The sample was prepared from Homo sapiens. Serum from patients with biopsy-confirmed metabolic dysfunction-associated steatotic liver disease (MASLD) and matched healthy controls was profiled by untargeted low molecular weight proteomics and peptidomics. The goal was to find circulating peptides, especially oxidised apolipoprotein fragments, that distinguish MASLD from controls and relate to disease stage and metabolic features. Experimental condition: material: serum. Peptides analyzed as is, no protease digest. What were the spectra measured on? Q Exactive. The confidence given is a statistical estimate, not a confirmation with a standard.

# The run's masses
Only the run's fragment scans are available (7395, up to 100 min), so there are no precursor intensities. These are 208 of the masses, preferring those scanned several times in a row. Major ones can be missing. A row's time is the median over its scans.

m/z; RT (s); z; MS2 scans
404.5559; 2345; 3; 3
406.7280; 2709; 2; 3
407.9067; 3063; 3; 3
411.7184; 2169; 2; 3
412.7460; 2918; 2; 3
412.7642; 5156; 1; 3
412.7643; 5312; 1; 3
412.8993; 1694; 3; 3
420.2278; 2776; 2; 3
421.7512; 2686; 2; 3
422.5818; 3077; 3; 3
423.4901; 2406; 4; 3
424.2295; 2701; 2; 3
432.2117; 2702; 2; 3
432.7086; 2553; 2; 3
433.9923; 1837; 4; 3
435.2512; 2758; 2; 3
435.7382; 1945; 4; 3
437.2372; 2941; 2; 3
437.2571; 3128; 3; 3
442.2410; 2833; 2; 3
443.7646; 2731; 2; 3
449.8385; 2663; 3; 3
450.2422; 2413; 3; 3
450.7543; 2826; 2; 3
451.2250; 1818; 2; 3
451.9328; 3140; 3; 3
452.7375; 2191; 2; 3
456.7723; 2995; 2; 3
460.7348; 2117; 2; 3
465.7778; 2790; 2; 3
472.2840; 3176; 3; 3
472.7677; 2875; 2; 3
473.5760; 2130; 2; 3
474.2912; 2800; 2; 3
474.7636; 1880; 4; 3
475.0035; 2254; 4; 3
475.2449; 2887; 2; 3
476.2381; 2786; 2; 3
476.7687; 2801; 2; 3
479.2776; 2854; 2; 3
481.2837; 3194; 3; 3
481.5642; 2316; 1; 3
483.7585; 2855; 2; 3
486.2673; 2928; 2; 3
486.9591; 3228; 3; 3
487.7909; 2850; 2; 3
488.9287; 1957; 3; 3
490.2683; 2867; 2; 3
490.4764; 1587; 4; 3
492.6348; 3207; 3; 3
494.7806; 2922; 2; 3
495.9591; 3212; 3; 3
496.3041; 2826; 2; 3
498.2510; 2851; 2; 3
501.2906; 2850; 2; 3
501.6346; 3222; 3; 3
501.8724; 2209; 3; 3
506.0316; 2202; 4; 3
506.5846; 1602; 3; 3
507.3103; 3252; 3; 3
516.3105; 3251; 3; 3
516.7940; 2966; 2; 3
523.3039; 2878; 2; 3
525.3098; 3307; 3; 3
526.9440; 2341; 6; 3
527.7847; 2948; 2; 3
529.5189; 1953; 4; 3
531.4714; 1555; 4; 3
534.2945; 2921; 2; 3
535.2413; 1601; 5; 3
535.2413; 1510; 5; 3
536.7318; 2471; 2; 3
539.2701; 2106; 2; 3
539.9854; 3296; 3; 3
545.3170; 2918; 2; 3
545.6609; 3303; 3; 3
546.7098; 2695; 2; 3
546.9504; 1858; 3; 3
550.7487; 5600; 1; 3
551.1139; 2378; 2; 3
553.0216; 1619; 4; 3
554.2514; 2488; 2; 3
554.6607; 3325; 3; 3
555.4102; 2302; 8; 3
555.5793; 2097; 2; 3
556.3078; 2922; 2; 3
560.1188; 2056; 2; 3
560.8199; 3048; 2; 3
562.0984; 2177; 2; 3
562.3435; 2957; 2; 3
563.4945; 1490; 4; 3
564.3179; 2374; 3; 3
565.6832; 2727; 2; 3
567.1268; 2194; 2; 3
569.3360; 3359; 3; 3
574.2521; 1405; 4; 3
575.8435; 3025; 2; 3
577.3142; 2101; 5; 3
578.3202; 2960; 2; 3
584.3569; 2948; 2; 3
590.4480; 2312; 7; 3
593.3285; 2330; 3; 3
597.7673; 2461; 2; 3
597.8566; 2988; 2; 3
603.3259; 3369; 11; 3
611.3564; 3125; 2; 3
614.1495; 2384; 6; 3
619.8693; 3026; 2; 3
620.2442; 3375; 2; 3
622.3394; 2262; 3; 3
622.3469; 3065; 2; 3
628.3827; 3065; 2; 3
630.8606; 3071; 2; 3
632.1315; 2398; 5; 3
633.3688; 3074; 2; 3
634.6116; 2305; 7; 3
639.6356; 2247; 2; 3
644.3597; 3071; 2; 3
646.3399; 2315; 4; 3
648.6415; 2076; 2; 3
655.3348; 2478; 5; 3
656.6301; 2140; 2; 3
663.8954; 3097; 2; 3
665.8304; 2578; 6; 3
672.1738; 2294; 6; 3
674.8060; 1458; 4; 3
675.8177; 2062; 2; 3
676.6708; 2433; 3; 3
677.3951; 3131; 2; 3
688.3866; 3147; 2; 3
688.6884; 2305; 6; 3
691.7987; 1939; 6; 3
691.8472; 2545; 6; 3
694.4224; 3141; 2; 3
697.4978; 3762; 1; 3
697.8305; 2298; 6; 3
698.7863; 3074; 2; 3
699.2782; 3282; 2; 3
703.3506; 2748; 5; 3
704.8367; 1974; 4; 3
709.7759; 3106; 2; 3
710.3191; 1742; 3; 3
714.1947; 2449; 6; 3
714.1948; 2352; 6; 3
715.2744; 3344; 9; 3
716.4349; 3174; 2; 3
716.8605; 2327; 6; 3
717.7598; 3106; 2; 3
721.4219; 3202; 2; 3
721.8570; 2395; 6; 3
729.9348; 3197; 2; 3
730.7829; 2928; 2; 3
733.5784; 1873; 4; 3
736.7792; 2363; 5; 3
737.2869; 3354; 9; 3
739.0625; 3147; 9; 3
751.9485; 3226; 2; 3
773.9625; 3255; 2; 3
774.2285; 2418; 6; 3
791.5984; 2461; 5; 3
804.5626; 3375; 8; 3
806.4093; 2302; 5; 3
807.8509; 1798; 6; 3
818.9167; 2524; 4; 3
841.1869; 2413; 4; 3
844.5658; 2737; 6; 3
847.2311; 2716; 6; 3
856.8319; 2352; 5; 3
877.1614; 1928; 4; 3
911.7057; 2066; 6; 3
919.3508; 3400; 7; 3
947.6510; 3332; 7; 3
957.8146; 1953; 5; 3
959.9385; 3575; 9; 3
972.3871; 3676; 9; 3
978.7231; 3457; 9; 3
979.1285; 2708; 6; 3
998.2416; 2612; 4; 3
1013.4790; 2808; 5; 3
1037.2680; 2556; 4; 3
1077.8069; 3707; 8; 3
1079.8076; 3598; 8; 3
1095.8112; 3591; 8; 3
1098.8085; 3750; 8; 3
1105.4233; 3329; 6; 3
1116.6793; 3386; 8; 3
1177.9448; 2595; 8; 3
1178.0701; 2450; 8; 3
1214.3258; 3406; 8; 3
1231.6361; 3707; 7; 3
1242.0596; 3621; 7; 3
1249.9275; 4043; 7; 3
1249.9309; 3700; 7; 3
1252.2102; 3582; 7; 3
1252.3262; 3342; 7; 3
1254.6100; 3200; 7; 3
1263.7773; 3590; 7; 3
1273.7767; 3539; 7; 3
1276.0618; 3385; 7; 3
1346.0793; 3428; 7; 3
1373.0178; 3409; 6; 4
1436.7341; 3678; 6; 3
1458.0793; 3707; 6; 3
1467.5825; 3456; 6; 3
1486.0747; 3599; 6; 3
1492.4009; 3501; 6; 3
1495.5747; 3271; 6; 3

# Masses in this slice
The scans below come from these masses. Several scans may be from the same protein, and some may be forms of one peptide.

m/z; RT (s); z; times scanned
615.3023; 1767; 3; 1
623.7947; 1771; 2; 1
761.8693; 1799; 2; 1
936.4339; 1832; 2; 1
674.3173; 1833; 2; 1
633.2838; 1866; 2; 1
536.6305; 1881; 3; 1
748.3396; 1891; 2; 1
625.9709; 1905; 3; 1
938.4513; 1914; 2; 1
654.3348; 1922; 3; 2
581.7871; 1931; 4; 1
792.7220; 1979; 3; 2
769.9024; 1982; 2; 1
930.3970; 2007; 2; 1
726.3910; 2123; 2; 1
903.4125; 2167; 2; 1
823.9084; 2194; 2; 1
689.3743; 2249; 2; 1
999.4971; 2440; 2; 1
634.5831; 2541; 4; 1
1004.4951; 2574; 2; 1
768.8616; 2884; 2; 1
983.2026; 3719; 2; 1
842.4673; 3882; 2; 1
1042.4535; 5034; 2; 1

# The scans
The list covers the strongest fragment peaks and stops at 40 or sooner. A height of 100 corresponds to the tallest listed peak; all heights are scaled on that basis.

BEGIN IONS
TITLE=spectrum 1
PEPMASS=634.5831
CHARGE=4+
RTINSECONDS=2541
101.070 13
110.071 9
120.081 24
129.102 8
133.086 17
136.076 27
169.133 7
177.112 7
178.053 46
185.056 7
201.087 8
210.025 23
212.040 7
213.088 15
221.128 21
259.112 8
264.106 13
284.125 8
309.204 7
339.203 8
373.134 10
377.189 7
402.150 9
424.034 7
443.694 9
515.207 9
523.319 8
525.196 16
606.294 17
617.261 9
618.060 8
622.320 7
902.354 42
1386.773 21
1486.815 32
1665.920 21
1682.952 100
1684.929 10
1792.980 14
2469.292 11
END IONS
Ranking: {"EGPPLQLQAGDTVELLKGDAHSLF": "60%", "another sequence or form": "40%"}
From: Guanine nucleotide exchange factor VAV3 (VAV3, Q9UKW4), if the peptide is right
Labelled peaks:
101.070	immonium Q
110.071	immonium H
120.081	immonium F
284.125	b3
622.320	b6

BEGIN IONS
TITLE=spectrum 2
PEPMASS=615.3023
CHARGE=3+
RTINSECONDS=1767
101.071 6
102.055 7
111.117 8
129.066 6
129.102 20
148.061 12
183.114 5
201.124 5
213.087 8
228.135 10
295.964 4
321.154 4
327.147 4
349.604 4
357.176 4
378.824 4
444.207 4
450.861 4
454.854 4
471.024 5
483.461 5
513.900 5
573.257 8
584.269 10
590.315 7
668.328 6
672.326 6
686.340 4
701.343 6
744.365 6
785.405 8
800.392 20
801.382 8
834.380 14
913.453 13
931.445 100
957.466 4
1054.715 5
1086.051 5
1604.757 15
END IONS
Ranking: {"GAVEGKEELPDENKSLE": "99%"}
From: Caveolae-associated protein 2 (CAVIN2, O95810)
Labelled peaks:
101.071	a2
102.055	immonium E
129.066	b2
148.061	y1
183.114	int(SL-H2O)
201.124	int(SL)
213.087	int(PD)
228.135	b3
357.176	b4
444.207	int(EGKE)
584.269	int(PDENK)
590.315	y5
701.343	y6-H2O
744.365	y13++
800.392	b8
834.380	y7
913.453	b9
931.445	y8

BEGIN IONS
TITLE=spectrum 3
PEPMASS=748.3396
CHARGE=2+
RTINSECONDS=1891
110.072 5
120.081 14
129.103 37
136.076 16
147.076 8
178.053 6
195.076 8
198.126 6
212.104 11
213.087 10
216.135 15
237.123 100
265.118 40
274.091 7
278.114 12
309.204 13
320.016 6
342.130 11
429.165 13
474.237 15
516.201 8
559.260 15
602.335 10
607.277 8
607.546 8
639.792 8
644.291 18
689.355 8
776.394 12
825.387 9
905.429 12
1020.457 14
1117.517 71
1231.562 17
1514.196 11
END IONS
Ranking: {"TYNPDESSKPNMI": "99%"}
From: Fibrinogen gamma chain (FGG, P02679)
Labelled peaks:
136.076	immonium Y
212.104	int(NP)
213.087	int(PD)
216.135	int(SK)
237.123	a2
265.118	b2
278.114	int(YN)
342.130	int(PDE)
474.237	y4
559.260	y10++
602.335	y5
607.277	y11-H2O++
644.291	int(PDESSK)
689.355	y6
776.394	y7
905.429	y8
1020.457	y9
1117.517	y10
1231.562	y11

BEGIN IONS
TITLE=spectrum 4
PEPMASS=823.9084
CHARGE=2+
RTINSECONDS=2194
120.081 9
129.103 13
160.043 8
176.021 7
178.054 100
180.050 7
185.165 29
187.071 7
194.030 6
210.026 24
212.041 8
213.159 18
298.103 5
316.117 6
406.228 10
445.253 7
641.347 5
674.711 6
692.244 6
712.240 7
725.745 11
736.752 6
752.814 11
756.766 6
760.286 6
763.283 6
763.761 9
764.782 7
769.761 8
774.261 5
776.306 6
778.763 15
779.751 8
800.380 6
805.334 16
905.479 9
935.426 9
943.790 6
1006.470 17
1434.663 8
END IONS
Ranking: {"LVEGEIAEEAAEKATS": "90%"}
From: Caveolae-associated protein 2 (CAVIN2, O95810)
Labelled peaks:
185.165	a2
213.159	b2
406.228	y4
641.347	b6
935.426	y9
1006.470	y10
1434.663	y14

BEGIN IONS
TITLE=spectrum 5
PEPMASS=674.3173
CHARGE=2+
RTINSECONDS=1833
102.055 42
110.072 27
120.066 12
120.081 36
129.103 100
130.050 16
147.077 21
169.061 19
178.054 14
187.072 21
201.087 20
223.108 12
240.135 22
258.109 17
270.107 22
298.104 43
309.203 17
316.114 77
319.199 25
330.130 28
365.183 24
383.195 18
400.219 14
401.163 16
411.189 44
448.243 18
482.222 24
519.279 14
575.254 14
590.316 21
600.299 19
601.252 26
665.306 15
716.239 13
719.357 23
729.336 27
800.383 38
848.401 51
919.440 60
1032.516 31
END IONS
Ranking: {"EGEIAEEAAEKAT": "99%"}
From: Caveolae-associated protein 2 (CAVIN2, O95810)
Labelled peaks:
102.055	a1
120.066	y1
169.061	b2-H2O
187.072	b2
201.087	int(AE)
298.104	b3-H2O
316.114	b3
319.199	y3
330.130	int(AEE)
400.219	int(AAEK)
411.189	b4-H2O
448.243	y4
482.222	b5-H2O
519.279	y5
590.316	y6
719.357	y7
848.401	y8
919.440	y9
1032.516	y10

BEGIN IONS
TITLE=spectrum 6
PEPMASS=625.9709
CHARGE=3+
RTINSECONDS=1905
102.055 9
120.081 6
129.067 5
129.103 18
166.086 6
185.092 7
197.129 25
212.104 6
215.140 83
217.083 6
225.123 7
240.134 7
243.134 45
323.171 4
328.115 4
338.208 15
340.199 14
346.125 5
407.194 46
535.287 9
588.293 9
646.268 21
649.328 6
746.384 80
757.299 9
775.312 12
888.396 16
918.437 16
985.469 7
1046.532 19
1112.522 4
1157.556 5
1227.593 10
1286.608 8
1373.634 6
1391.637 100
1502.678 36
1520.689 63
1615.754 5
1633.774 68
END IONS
Ranking: {"EILESEEKGDPNKPSGF": "99%"}
From: PDZ and LIM domain protein 1 (PDLIM1, O00151)
Labelled peaks:
102.055	a1
120.081	immonium F
166.086	y1
185.092	int(PS)
212.104	int(PN)
215.140	a2
217.083	int(ES)
225.123	b2-H2O
243.134	b2
328.115	int(ESE-H2O)
338.208	b3-H2O
340.199	int(PNK)
346.125	int(ESE)
407.194	y4
535.287	y5
588.293	y11++
649.328	y6
746.384	y7
918.437	y9
1046.532	y10
1112.522	b10-H2O
1157.556	y11-H2O
1227.593	b11
1286.608	y12-H2O
1373.634	y13-H2O
1391.637	y13
1502.678	y14-H2O
1520.689	y14
1615.754	y15-H2O
1633.774	y15

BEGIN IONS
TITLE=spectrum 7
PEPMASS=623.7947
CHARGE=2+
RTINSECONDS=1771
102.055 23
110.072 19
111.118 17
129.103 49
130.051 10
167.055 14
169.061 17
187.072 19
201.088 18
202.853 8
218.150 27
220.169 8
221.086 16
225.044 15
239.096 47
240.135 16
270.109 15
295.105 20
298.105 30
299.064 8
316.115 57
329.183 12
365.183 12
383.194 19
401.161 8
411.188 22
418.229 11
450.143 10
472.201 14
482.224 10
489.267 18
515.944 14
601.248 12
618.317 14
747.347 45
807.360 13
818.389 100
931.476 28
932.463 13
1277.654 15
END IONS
Relative to scan 5, the neutral mass is about 101.05 Da lighter. Recurring here: scan 5's b2 and b3. Moved by the same mass: that scan's y3 to 218.150 (y2 here), y5 to 418.229 (y4 here), y6 to 489.267 (y5 here), y7 to 618.317 (y6 here), y8 to 747.347 (y7 here).
Ranking: {"EGEIAEEAAEKA": "99%"}
From: Caveolae-associated protein 2 (CAVIN2, O95810)
Labelled peaks:
102.055	a1
169.061	b2-H2O
187.072	b2
201.088	int(AE)
218.150	y2
298.105	b3-H2O
316.115	b3
329.183	y3-H2O
411.188	b4-H2O
418.229	y4
482.224	b5-H2O
489.267	y5
618.317	y6
747.347	y7
818.389	y8
931.476	y9

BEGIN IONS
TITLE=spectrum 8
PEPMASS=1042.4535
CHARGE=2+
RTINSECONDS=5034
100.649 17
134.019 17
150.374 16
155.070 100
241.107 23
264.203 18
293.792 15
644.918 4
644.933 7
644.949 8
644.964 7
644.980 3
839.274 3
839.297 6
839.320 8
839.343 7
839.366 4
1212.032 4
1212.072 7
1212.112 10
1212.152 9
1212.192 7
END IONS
Ranking: {"FTVNDDFRSYSDGASQQF": "60%", "another sequence or form": "40%"}
From: UBX domain-containing protein 2A (UBXN2A, P68543), if the peptide is right
Labelled peaks:
839.343	y8
839.366	b7

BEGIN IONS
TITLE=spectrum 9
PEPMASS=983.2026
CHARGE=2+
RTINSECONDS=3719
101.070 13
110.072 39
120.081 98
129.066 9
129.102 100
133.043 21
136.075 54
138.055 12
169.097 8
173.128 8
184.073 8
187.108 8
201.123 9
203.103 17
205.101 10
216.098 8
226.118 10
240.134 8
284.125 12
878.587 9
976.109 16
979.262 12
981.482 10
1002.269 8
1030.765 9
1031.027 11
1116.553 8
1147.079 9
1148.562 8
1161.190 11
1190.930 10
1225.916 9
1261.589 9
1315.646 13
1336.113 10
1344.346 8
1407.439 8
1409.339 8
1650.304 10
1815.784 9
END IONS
Ranking: no confident match

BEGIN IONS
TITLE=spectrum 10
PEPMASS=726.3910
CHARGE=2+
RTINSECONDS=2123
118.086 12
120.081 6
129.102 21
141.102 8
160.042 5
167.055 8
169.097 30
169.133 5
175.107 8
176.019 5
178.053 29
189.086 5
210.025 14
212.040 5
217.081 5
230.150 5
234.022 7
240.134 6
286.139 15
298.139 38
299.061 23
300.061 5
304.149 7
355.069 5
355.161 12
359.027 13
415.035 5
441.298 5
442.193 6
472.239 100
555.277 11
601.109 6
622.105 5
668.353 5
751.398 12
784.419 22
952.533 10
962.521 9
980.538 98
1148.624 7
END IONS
Ranking: {"TKPAASDLPVPAEGV": "90%"}
From: Caldesmon (CALD1, Q05682)
Labelled peaks:
118.086	y1
141.102	int(PA-CO)
169.097	int(PA)
175.107	y2
230.150	b2
240.134	int(PAA)
286.139	y3-H2O
298.139	int(PAE)
304.149	y3
355.161	int(PAEG)
442.193	int(PAASD)
472.239	y5
555.277	int(PAASDL)
668.353	y7
784.419	b8
962.521	b10-H2O
980.538	b10
1148.624	b12

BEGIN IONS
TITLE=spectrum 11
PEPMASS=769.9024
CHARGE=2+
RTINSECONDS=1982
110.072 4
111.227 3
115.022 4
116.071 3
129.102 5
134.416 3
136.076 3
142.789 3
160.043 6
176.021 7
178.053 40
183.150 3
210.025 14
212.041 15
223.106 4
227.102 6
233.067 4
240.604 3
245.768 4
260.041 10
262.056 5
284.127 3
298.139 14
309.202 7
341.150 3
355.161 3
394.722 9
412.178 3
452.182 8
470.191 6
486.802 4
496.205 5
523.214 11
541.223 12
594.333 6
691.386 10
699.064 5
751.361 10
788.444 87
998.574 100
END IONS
Ranking: {"EGGPEAPIPPPPQPR": "90%"}
From: Zyxin (ZYX, Q15942)
Labelled peaks:
227.102	int(PE)
298.139	int(PEA)
355.161	int(GPEA)
394.722	y7++
470.191	b5
523.214	b6-H2O
541.223	b6
594.333	y5
691.386	y6
751.361	b8
788.444	y7
998.574	y9

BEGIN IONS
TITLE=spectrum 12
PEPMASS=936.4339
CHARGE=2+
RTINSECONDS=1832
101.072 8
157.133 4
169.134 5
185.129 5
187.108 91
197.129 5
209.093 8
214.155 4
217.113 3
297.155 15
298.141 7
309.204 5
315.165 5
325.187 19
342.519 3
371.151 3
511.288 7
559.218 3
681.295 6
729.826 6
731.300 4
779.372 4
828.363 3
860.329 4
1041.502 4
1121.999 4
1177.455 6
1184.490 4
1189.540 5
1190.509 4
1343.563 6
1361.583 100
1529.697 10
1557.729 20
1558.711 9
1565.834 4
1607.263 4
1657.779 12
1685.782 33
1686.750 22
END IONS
Ranking: {"ALTSEEAERSDGDPVQPA": "90%"}
From: Caveolae-associated protein 2 (CAVIN2, O95810)
Labelled peaks:
101.072	immonium Q
157.133	a2
169.134	int(PV-CO)
185.129	b2
187.108	y2
197.129	int(PV)
297.155	y3-H2O
298.141	y3-NH3
315.165	y3
325.187	int(PVQ)
511.288	y5
681.295	b13++
729.826	b14++
1041.502	y10
1189.540	b11
1343.563	b13-H2O
1361.583	b13
1557.729	b15
1657.779	a16
1685.782	b16

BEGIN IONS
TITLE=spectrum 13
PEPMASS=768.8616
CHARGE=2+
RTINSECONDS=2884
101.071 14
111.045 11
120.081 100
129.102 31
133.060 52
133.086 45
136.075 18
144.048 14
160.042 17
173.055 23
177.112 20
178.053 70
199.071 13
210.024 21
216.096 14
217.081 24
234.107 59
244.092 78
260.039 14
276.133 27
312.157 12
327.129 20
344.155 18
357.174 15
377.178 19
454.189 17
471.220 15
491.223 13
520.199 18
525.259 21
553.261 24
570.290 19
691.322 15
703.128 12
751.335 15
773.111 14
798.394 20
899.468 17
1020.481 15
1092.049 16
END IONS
Ranking: {"DGALNVDLTEFQTN": "99%"}
From: Tubulin alpha-1A chain (TUBA1A, Q71U36) (or a close relative)
Labelled peaks:
101.071	immonium Q
120.081	immonium F
133.060	y1
173.055	b2
216.096	a3
217.081	y2-NH3
234.107	y2
244.092	b3
276.133	int(FQ)
344.155	y3-H2O
357.174	b4
377.178	int(FQT)
454.189	b5-NH3
471.220	b5
491.223	y4-H2O
553.261	b6-NH3
570.290	b6
798.394	b8

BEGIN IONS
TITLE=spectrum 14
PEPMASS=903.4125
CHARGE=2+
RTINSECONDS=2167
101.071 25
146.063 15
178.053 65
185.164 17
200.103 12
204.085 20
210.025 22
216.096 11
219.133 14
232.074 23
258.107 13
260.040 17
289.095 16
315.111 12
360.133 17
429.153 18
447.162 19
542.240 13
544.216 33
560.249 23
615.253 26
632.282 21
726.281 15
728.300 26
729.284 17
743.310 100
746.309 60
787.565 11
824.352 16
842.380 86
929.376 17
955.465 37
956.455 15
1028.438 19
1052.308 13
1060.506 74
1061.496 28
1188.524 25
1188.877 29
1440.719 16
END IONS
Ranking: {"AC[Carbamidomethyl]QSLGEPGC[Carbamidomethyl]TQAQVLS": "90%"}
From: Talin-1 (TLN1, Q9Y490)
Labelled peaks:
101.071	immonium Q
219.133	y2
232.074	b2
315.111	int(PGC[Carbamidomethyl])
360.133	b3
429.153	b4-H2O
447.162	b4
542.240	b5-H2O
544.216	int(PGC[Carbamidomethyl]TQ)
560.249	b5
615.253	int(PGC[Carbamidomethyl]TQA)
728.300	b7-H2O
729.284	b7-NH3
746.309	b7
1060.506	y10

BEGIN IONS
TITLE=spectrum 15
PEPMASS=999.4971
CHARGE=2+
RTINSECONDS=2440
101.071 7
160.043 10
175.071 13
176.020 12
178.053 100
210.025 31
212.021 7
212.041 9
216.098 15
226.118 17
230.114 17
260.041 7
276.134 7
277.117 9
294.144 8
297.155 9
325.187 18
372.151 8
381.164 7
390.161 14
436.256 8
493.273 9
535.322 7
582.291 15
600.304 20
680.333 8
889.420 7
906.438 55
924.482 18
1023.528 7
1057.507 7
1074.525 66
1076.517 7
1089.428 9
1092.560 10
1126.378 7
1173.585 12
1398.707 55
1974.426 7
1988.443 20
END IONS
Ranking: {"SSSQPLPQVPAPAQSQTQF": "90%"}
From: Zyxin (ZYX, Q15942)
Labelled peaks:
101.071	immonium Q
175.071	b2
216.098	int(SQ)
226.118	int(QP)
230.114	int(QT)
276.134	y2-H2O
277.117	y2-NH3
294.144	y2
297.155	int(PAQ)
325.187	int(PQV)
372.151	b4-H2O
390.161	b4
436.256	int(QPLP)
535.322	int(PLPQV)
582.291	b6-H2O
600.304	b6
680.333	b7-NH3
889.420	y8-NH3
906.438	y8
924.482	b9
1057.507	y10-NH3
1074.525	y10
1092.560	b11
1173.585	y11
1398.707	y13

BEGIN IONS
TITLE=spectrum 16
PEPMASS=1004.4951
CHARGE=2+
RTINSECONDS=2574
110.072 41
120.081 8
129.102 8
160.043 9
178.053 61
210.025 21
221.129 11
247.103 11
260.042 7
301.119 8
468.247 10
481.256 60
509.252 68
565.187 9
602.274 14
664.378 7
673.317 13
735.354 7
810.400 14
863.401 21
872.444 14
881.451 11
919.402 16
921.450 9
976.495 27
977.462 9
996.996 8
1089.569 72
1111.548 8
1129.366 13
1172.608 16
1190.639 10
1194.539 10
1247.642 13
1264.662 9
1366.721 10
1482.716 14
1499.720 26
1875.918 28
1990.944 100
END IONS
Ranking: {"[Gln->pyro-Glu]-QLFHPEQLITGKEDAANN": "50%", "[Gln->pyro-Glu]-QIFHPEQLITGKEDAANN": "50%"}
Leucine and isoleucine cannot be told apart here.
From: Tubulin alpha-1A chain (TUBA1A, Q71U36) (or a close relative)
Labelled peaks, taking the likeliest candidate:
110.072	immonium H
120.081	immonium F
247.103	y2
301.119	y3-NH3
468.247	int(PEQL)
481.256	a4
509.252	b4
735.354	b6
810.400	b14++
863.401	b7
872.444	b16-H2O++
881.451	b16++
919.402	y9
976.495	b8
1089.569	b9
1172.608	b10-H2O
1190.639	b10
1247.642	b11
1482.716	y14-NH3
1499.720	y14
1875.918	b17

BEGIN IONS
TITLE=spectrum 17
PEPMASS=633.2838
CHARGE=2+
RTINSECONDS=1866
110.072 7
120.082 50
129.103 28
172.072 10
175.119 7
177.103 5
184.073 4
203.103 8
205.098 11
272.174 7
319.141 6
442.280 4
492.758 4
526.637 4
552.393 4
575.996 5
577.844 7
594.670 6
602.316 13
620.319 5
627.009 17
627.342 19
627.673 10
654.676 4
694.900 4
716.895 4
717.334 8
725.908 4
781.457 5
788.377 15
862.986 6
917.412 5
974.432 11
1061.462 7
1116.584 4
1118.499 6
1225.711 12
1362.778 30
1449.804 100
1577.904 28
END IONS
Ranking: {"FGSGEADC[Carbamidomethyl]GLRP": "99%"}
From: Prothrombin (F2, P00734)
Labelled peaks:
120.082	immonium F
177.103	a2
205.098	b2
272.174	y2
442.280	y4
602.316	y5
717.334	y6
788.377	y7
917.412	y8
974.432	y9
1061.462	y10
1118.499	y11

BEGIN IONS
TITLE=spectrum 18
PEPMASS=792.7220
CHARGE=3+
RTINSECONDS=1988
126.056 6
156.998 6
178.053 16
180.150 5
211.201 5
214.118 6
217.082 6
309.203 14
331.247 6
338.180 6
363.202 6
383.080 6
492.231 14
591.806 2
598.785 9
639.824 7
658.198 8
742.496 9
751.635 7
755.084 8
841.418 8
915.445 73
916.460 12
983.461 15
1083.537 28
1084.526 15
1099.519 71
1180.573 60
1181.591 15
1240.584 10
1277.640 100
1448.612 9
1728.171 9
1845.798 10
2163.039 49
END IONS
Ranking: {"VNPFRPGDSEPPPAPGAQRAQMG": "60%", "another sequence or form": "40%"}
From: Zyxin (ZYX, Q15942), if the peptide is right
Labelled peaks:
214.118	b2
217.082	int(SE)
363.202	int(PPPA)
598.785	b11++
915.445	y9
1083.537	y11
1099.519	b10
1277.640	y13
2163.039	y21

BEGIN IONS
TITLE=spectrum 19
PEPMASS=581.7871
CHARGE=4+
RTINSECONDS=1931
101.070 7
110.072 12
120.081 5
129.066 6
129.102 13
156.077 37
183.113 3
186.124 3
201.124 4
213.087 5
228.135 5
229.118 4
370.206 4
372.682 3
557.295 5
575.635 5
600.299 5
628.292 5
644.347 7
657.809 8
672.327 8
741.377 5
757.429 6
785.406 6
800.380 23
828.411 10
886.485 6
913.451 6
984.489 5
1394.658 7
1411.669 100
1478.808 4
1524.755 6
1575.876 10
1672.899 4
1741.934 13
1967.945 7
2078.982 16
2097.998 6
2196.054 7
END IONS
Against scan 2, this peptide measures about 480.23 Da heavier. Recurring here: that scan's b2, b3, b8 and b9. Moved by the same mass, divided by the ion's charge: that scan's y1 to 628.292 (y5 here), y8 to 1411.669 (y12 here), y13++ to 984.489 (y17++ here).
Ranking: {"GAVEGKEELPDENKSLEETLH": "99%"}
From: Caveolae-associated protein 2 (CAVIN2, O95810)
Labelled peaks:
101.070	a2
110.072	immonium H
129.066	b2
156.077	y1
183.113	int(SL-H2O)
186.124	int(GK)
201.124	int(SL)
213.087	int(PD)
228.135	b3
229.118	int(VE)
370.206	y3
600.299	y10++
628.292	y5
657.809	y11++
741.377	y6
800.380	b8
828.411	y7
913.451	b9
984.489	y17++
1394.658	y12-NH3
1411.669	y12
1524.755	y13
1967.945	y17
2078.982	y18-H2O
2196.054	y19

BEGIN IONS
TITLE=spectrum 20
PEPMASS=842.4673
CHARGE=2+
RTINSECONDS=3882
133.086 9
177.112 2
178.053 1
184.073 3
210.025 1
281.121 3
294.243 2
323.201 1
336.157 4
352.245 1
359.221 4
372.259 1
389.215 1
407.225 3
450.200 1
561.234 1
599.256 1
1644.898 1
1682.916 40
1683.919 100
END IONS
Ranking: no peptide assigned

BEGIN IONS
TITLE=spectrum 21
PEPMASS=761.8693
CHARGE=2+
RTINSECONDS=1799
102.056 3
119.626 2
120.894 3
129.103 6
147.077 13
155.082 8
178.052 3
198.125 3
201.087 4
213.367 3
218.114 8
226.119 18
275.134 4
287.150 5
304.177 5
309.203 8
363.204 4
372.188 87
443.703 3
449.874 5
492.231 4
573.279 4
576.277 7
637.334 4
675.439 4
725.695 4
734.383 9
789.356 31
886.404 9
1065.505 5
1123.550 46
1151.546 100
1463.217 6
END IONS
Ranking: {"FRPGDSEPPPAPGAQ": "99%"}
From: Zyxin (ZYX, Q15942)
Labelled peaks:
102.056	immonium E
147.077	y1
155.082	int(PG)
201.087	y2-NH3
218.114	y2
226.119	int(APG)
275.134	y3
287.150	b2-NH3
304.177	b2
363.204	int(PPPA)
372.188	y4
443.703	b8++
492.231	b9++
573.279	b5
576.277	b11++
637.334	y7
734.383	y8
789.356	b7
886.404	b8
1123.550	a11
1151.546	b11

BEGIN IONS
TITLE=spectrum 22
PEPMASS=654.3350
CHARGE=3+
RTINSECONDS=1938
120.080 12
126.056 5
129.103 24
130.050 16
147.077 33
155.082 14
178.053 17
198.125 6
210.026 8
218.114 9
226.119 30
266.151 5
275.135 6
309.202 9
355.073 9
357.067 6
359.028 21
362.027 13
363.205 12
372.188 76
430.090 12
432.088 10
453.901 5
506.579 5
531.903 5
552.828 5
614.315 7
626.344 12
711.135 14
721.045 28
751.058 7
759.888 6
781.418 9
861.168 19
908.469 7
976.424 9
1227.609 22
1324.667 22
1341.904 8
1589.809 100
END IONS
Compared with scan 21, this peptide measures about 438.26 Da heavier. Recurring here: that scan's y1, y2, y3 and y4. Shifted by that mass: scan 21's b7 to 1227.609 (b11 here), b8 to 1324.667 (b12 here), b11 to 1589.809 (b15 here).
Ranking: {"KVNPFRPGDSEPPPAPGAQ": "90%"}
From: Zyxin (ZYX, Q15942)
Labelled peaks:
120.080	immonium F
130.050	y1-NH3
147.077	y1
155.082	int(PG)
218.114	y2
226.119	int(APG)
266.151	int(PPA)
275.135	y3
363.205	b6-NH3++
372.188	y4
614.315	b11++
759.888	b14++
1227.609	b11
1324.667	b12
1589.809	b15

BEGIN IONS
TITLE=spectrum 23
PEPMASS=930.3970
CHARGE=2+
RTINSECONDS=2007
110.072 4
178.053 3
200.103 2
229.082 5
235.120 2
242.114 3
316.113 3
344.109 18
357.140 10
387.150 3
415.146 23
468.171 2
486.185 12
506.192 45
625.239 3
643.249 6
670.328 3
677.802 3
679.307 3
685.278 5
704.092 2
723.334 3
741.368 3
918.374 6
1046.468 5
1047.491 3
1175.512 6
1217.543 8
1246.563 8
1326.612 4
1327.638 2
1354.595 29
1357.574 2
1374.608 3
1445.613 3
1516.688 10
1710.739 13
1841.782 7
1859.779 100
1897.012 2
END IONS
Ranking: {"[Acetyl]-GEDAAQAEKFQHPGSDM": "99%"}
From: Caveolae-associated protein 2 (CAVIN2, O95810)
Labelled peaks:
110.072	immonium H
200.103	int(AQ)
229.082	b2
235.120	int(HP)
242.114	int(PGS)
316.113	a3
344.109	b3
357.140	int(PGSD)
387.150	a4
415.146	b4
468.171	b5-H2O
486.185	b5
506.192	y5
625.239	y6-H2O
643.249	y6
677.802	b12++
685.278	b7
723.334	y13++
918.374	y8
1046.468	y9
1175.512	y10
1217.543	b11
1246.563	y11
1326.612	a12
1354.595	b12
1357.574	y12-NH3
1374.608	y12
1516.688	y14
1710.739	b16
1859.779	precursor

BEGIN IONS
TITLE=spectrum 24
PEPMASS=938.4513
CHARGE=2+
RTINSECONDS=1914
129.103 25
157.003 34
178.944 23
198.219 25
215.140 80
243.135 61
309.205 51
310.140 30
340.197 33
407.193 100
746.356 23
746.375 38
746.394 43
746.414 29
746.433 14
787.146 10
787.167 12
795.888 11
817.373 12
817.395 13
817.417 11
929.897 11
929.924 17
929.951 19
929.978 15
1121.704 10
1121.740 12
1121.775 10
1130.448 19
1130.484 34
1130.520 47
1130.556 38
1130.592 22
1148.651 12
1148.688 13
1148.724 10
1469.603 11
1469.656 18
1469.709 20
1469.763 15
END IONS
Same neutral mass as scan 6, in a different charge state and at about the same time. The peaks in common include that scan's b2, y4 and y7.
Ranking: {"EILESEEKGDPNKPSGF": "90%"}
From: PDZ and LIM domain protein 1 (PDLIM1, O00151)
Labelled peaks:
215.140	a2
243.135	b2
310.140	y3
340.197	int(PNK)
407.193	y4
746.375	y7
817.395	y15++
929.951	precursor-NH3++
1130.520	b10
1469.709	b13

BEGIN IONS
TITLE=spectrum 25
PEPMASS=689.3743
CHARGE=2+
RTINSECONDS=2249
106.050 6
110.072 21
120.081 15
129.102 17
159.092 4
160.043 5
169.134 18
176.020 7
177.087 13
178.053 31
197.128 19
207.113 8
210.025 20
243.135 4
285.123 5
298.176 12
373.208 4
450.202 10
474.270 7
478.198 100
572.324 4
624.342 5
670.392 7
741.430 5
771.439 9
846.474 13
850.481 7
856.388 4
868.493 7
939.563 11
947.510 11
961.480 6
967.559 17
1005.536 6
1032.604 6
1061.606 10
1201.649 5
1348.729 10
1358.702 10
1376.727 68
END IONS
Ranking: {"FSPVTPKFTPVAS": "99%"}
From: Zyxin (ZYX, Q15942)
Labelled peaks:
106.050	y1
120.081	immonium F
177.087	y2
207.113	a2
373.208	y4
474.270	y9++
572.324	y11++
846.474	y8
947.510	y9
1005.536	b9
1201.649	b11

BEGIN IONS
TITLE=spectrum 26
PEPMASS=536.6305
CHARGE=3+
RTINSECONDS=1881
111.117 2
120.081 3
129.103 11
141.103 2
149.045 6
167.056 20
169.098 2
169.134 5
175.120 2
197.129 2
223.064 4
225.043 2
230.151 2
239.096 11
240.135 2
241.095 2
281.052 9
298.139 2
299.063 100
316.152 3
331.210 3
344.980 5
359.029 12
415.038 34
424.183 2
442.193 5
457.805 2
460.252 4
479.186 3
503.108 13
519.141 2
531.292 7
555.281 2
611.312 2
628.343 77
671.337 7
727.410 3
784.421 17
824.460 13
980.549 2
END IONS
Against scan 10, the neutral mass is about 156.10 Da heavier. The peaks in common include scan 10's b2, b8 and b10. Shifted by that mass: that scan's y2 to 331.210 (y3 here), y3 to 460.252 (y4 here), y5 to 628.343 (y6 here), y7 to 824.460 (y8 here).
Ranking: {"TKPAASDLPVPAEGVR": "99%"}
From: Caldesmon (CALD1, Q05682)
Labelled peaks:
175.120	y1
230.151	b2
240.135	int(PAA)
298.139	int(PAE)
316.152	int(SDL)
331.210	y3
442.193	int(PAASD)
460.252	y4
531.292	y5
555.281	int(PAASDL)
611.312	y6-NH3
628.343	y6
671.337	b7
727.410	y7
784.421	b8
824.460	y8
980.549	b10

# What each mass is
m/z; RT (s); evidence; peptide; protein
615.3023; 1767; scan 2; GAVEGKEELPDENKSLE; CAVIN2
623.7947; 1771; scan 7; EGEIAEEAAEKA; CAVIN2
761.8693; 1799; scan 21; FRPGDSEPPPAPGAQ; ZYX
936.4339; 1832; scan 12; ALTSEEAERSDGDPVQPA; CAVIN2
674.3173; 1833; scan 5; EGEIAEEAAEKAT; CAVIN2
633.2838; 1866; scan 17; FGSGEADC[Carbamidomethyl]GLRP; F2
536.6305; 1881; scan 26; TKPAASDLPVPAEGVR; CALD1
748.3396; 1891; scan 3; TYNPDESSKPNMI; FGG
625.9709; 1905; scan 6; EILESEEKGDPNKPSGF; PDLIM1
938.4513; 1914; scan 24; EILESEEKGDPNKPSGF; PDLIM1
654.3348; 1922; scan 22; KVNPFRPGDSEPPPAPGAQ; ZYX
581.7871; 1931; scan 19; GAVEGKEELPDENKSLEETLH; CAVIN2
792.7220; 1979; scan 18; VNPFRPGDSEPPPAPGAQRAQMG (uncertain); ZYX, if the peptide is right
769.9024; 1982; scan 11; EGGPEAPIPPPPQPR; ZYX
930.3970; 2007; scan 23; [Acetyl]-GEDAAQAEKFQHPGSDM; CAVIN2
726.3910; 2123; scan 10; TKPAASDLPVPAEGV; CALD1
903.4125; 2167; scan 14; AC[Carbamidomethyl]QSLGEPGC[Carbamidomethyl]TQAQVLS; TLN1
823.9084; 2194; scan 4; LVEGEIAEEAAEKATS; CAVIN2
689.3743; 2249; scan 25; FSPVTPKFTPVAS; ZYX
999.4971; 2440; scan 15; SSSQPLPQVPAPAQSQTQF; ZYX
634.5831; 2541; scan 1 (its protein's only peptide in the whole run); EGPPLQLQAGDTVELLKGDAHSLF (uncertain); VAV3, if the peptide is right (rests on one peptide)
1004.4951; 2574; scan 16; [Gln->pyro-Glu]-QLFHPEQLITGKEDAANN (I or L uncertain); TUBA1A (or a close relative)
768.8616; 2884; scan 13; DGALNVDLTEFQTN; TUBA1A (or a close relative)
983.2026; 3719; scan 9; unknown; -
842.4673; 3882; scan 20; unknown; -
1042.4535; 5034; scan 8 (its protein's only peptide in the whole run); FTVNDDFRSYSDGASQQF (uncertain); UBXN2A, if the peptide is right (rests on one peptide)

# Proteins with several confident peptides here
- Scans 2, 4, 5, 7, 12, 19 and 23: 7 peptides of Caveolae-associated protein 2 (CAVIN2, O95810). These scans cover residues 2-18, 178-198, 346-361 and 400-417 of its 425 residues.
- Scans 10 and 26: 2 peptides of Caldesmon (CALD1, Q05682). These scans cover residues 695-710 of its 793 residues.
- Scans 11, 15, 21, 22 and 25: 5 peptides of Zyxin (ZYX, Q15942). These scans cover residues 35-53, 124-138, 204-222 and 266-278 of its 572 residues. Scan 18 may belong here too.
- Scans 13 and 16: 2 peptides of Tubulin alpha-1A chain (TUBA1A, Q71U36). These scans cover residues 85-102 and 245-258 of its 451 residues. Each could also come from a close relative.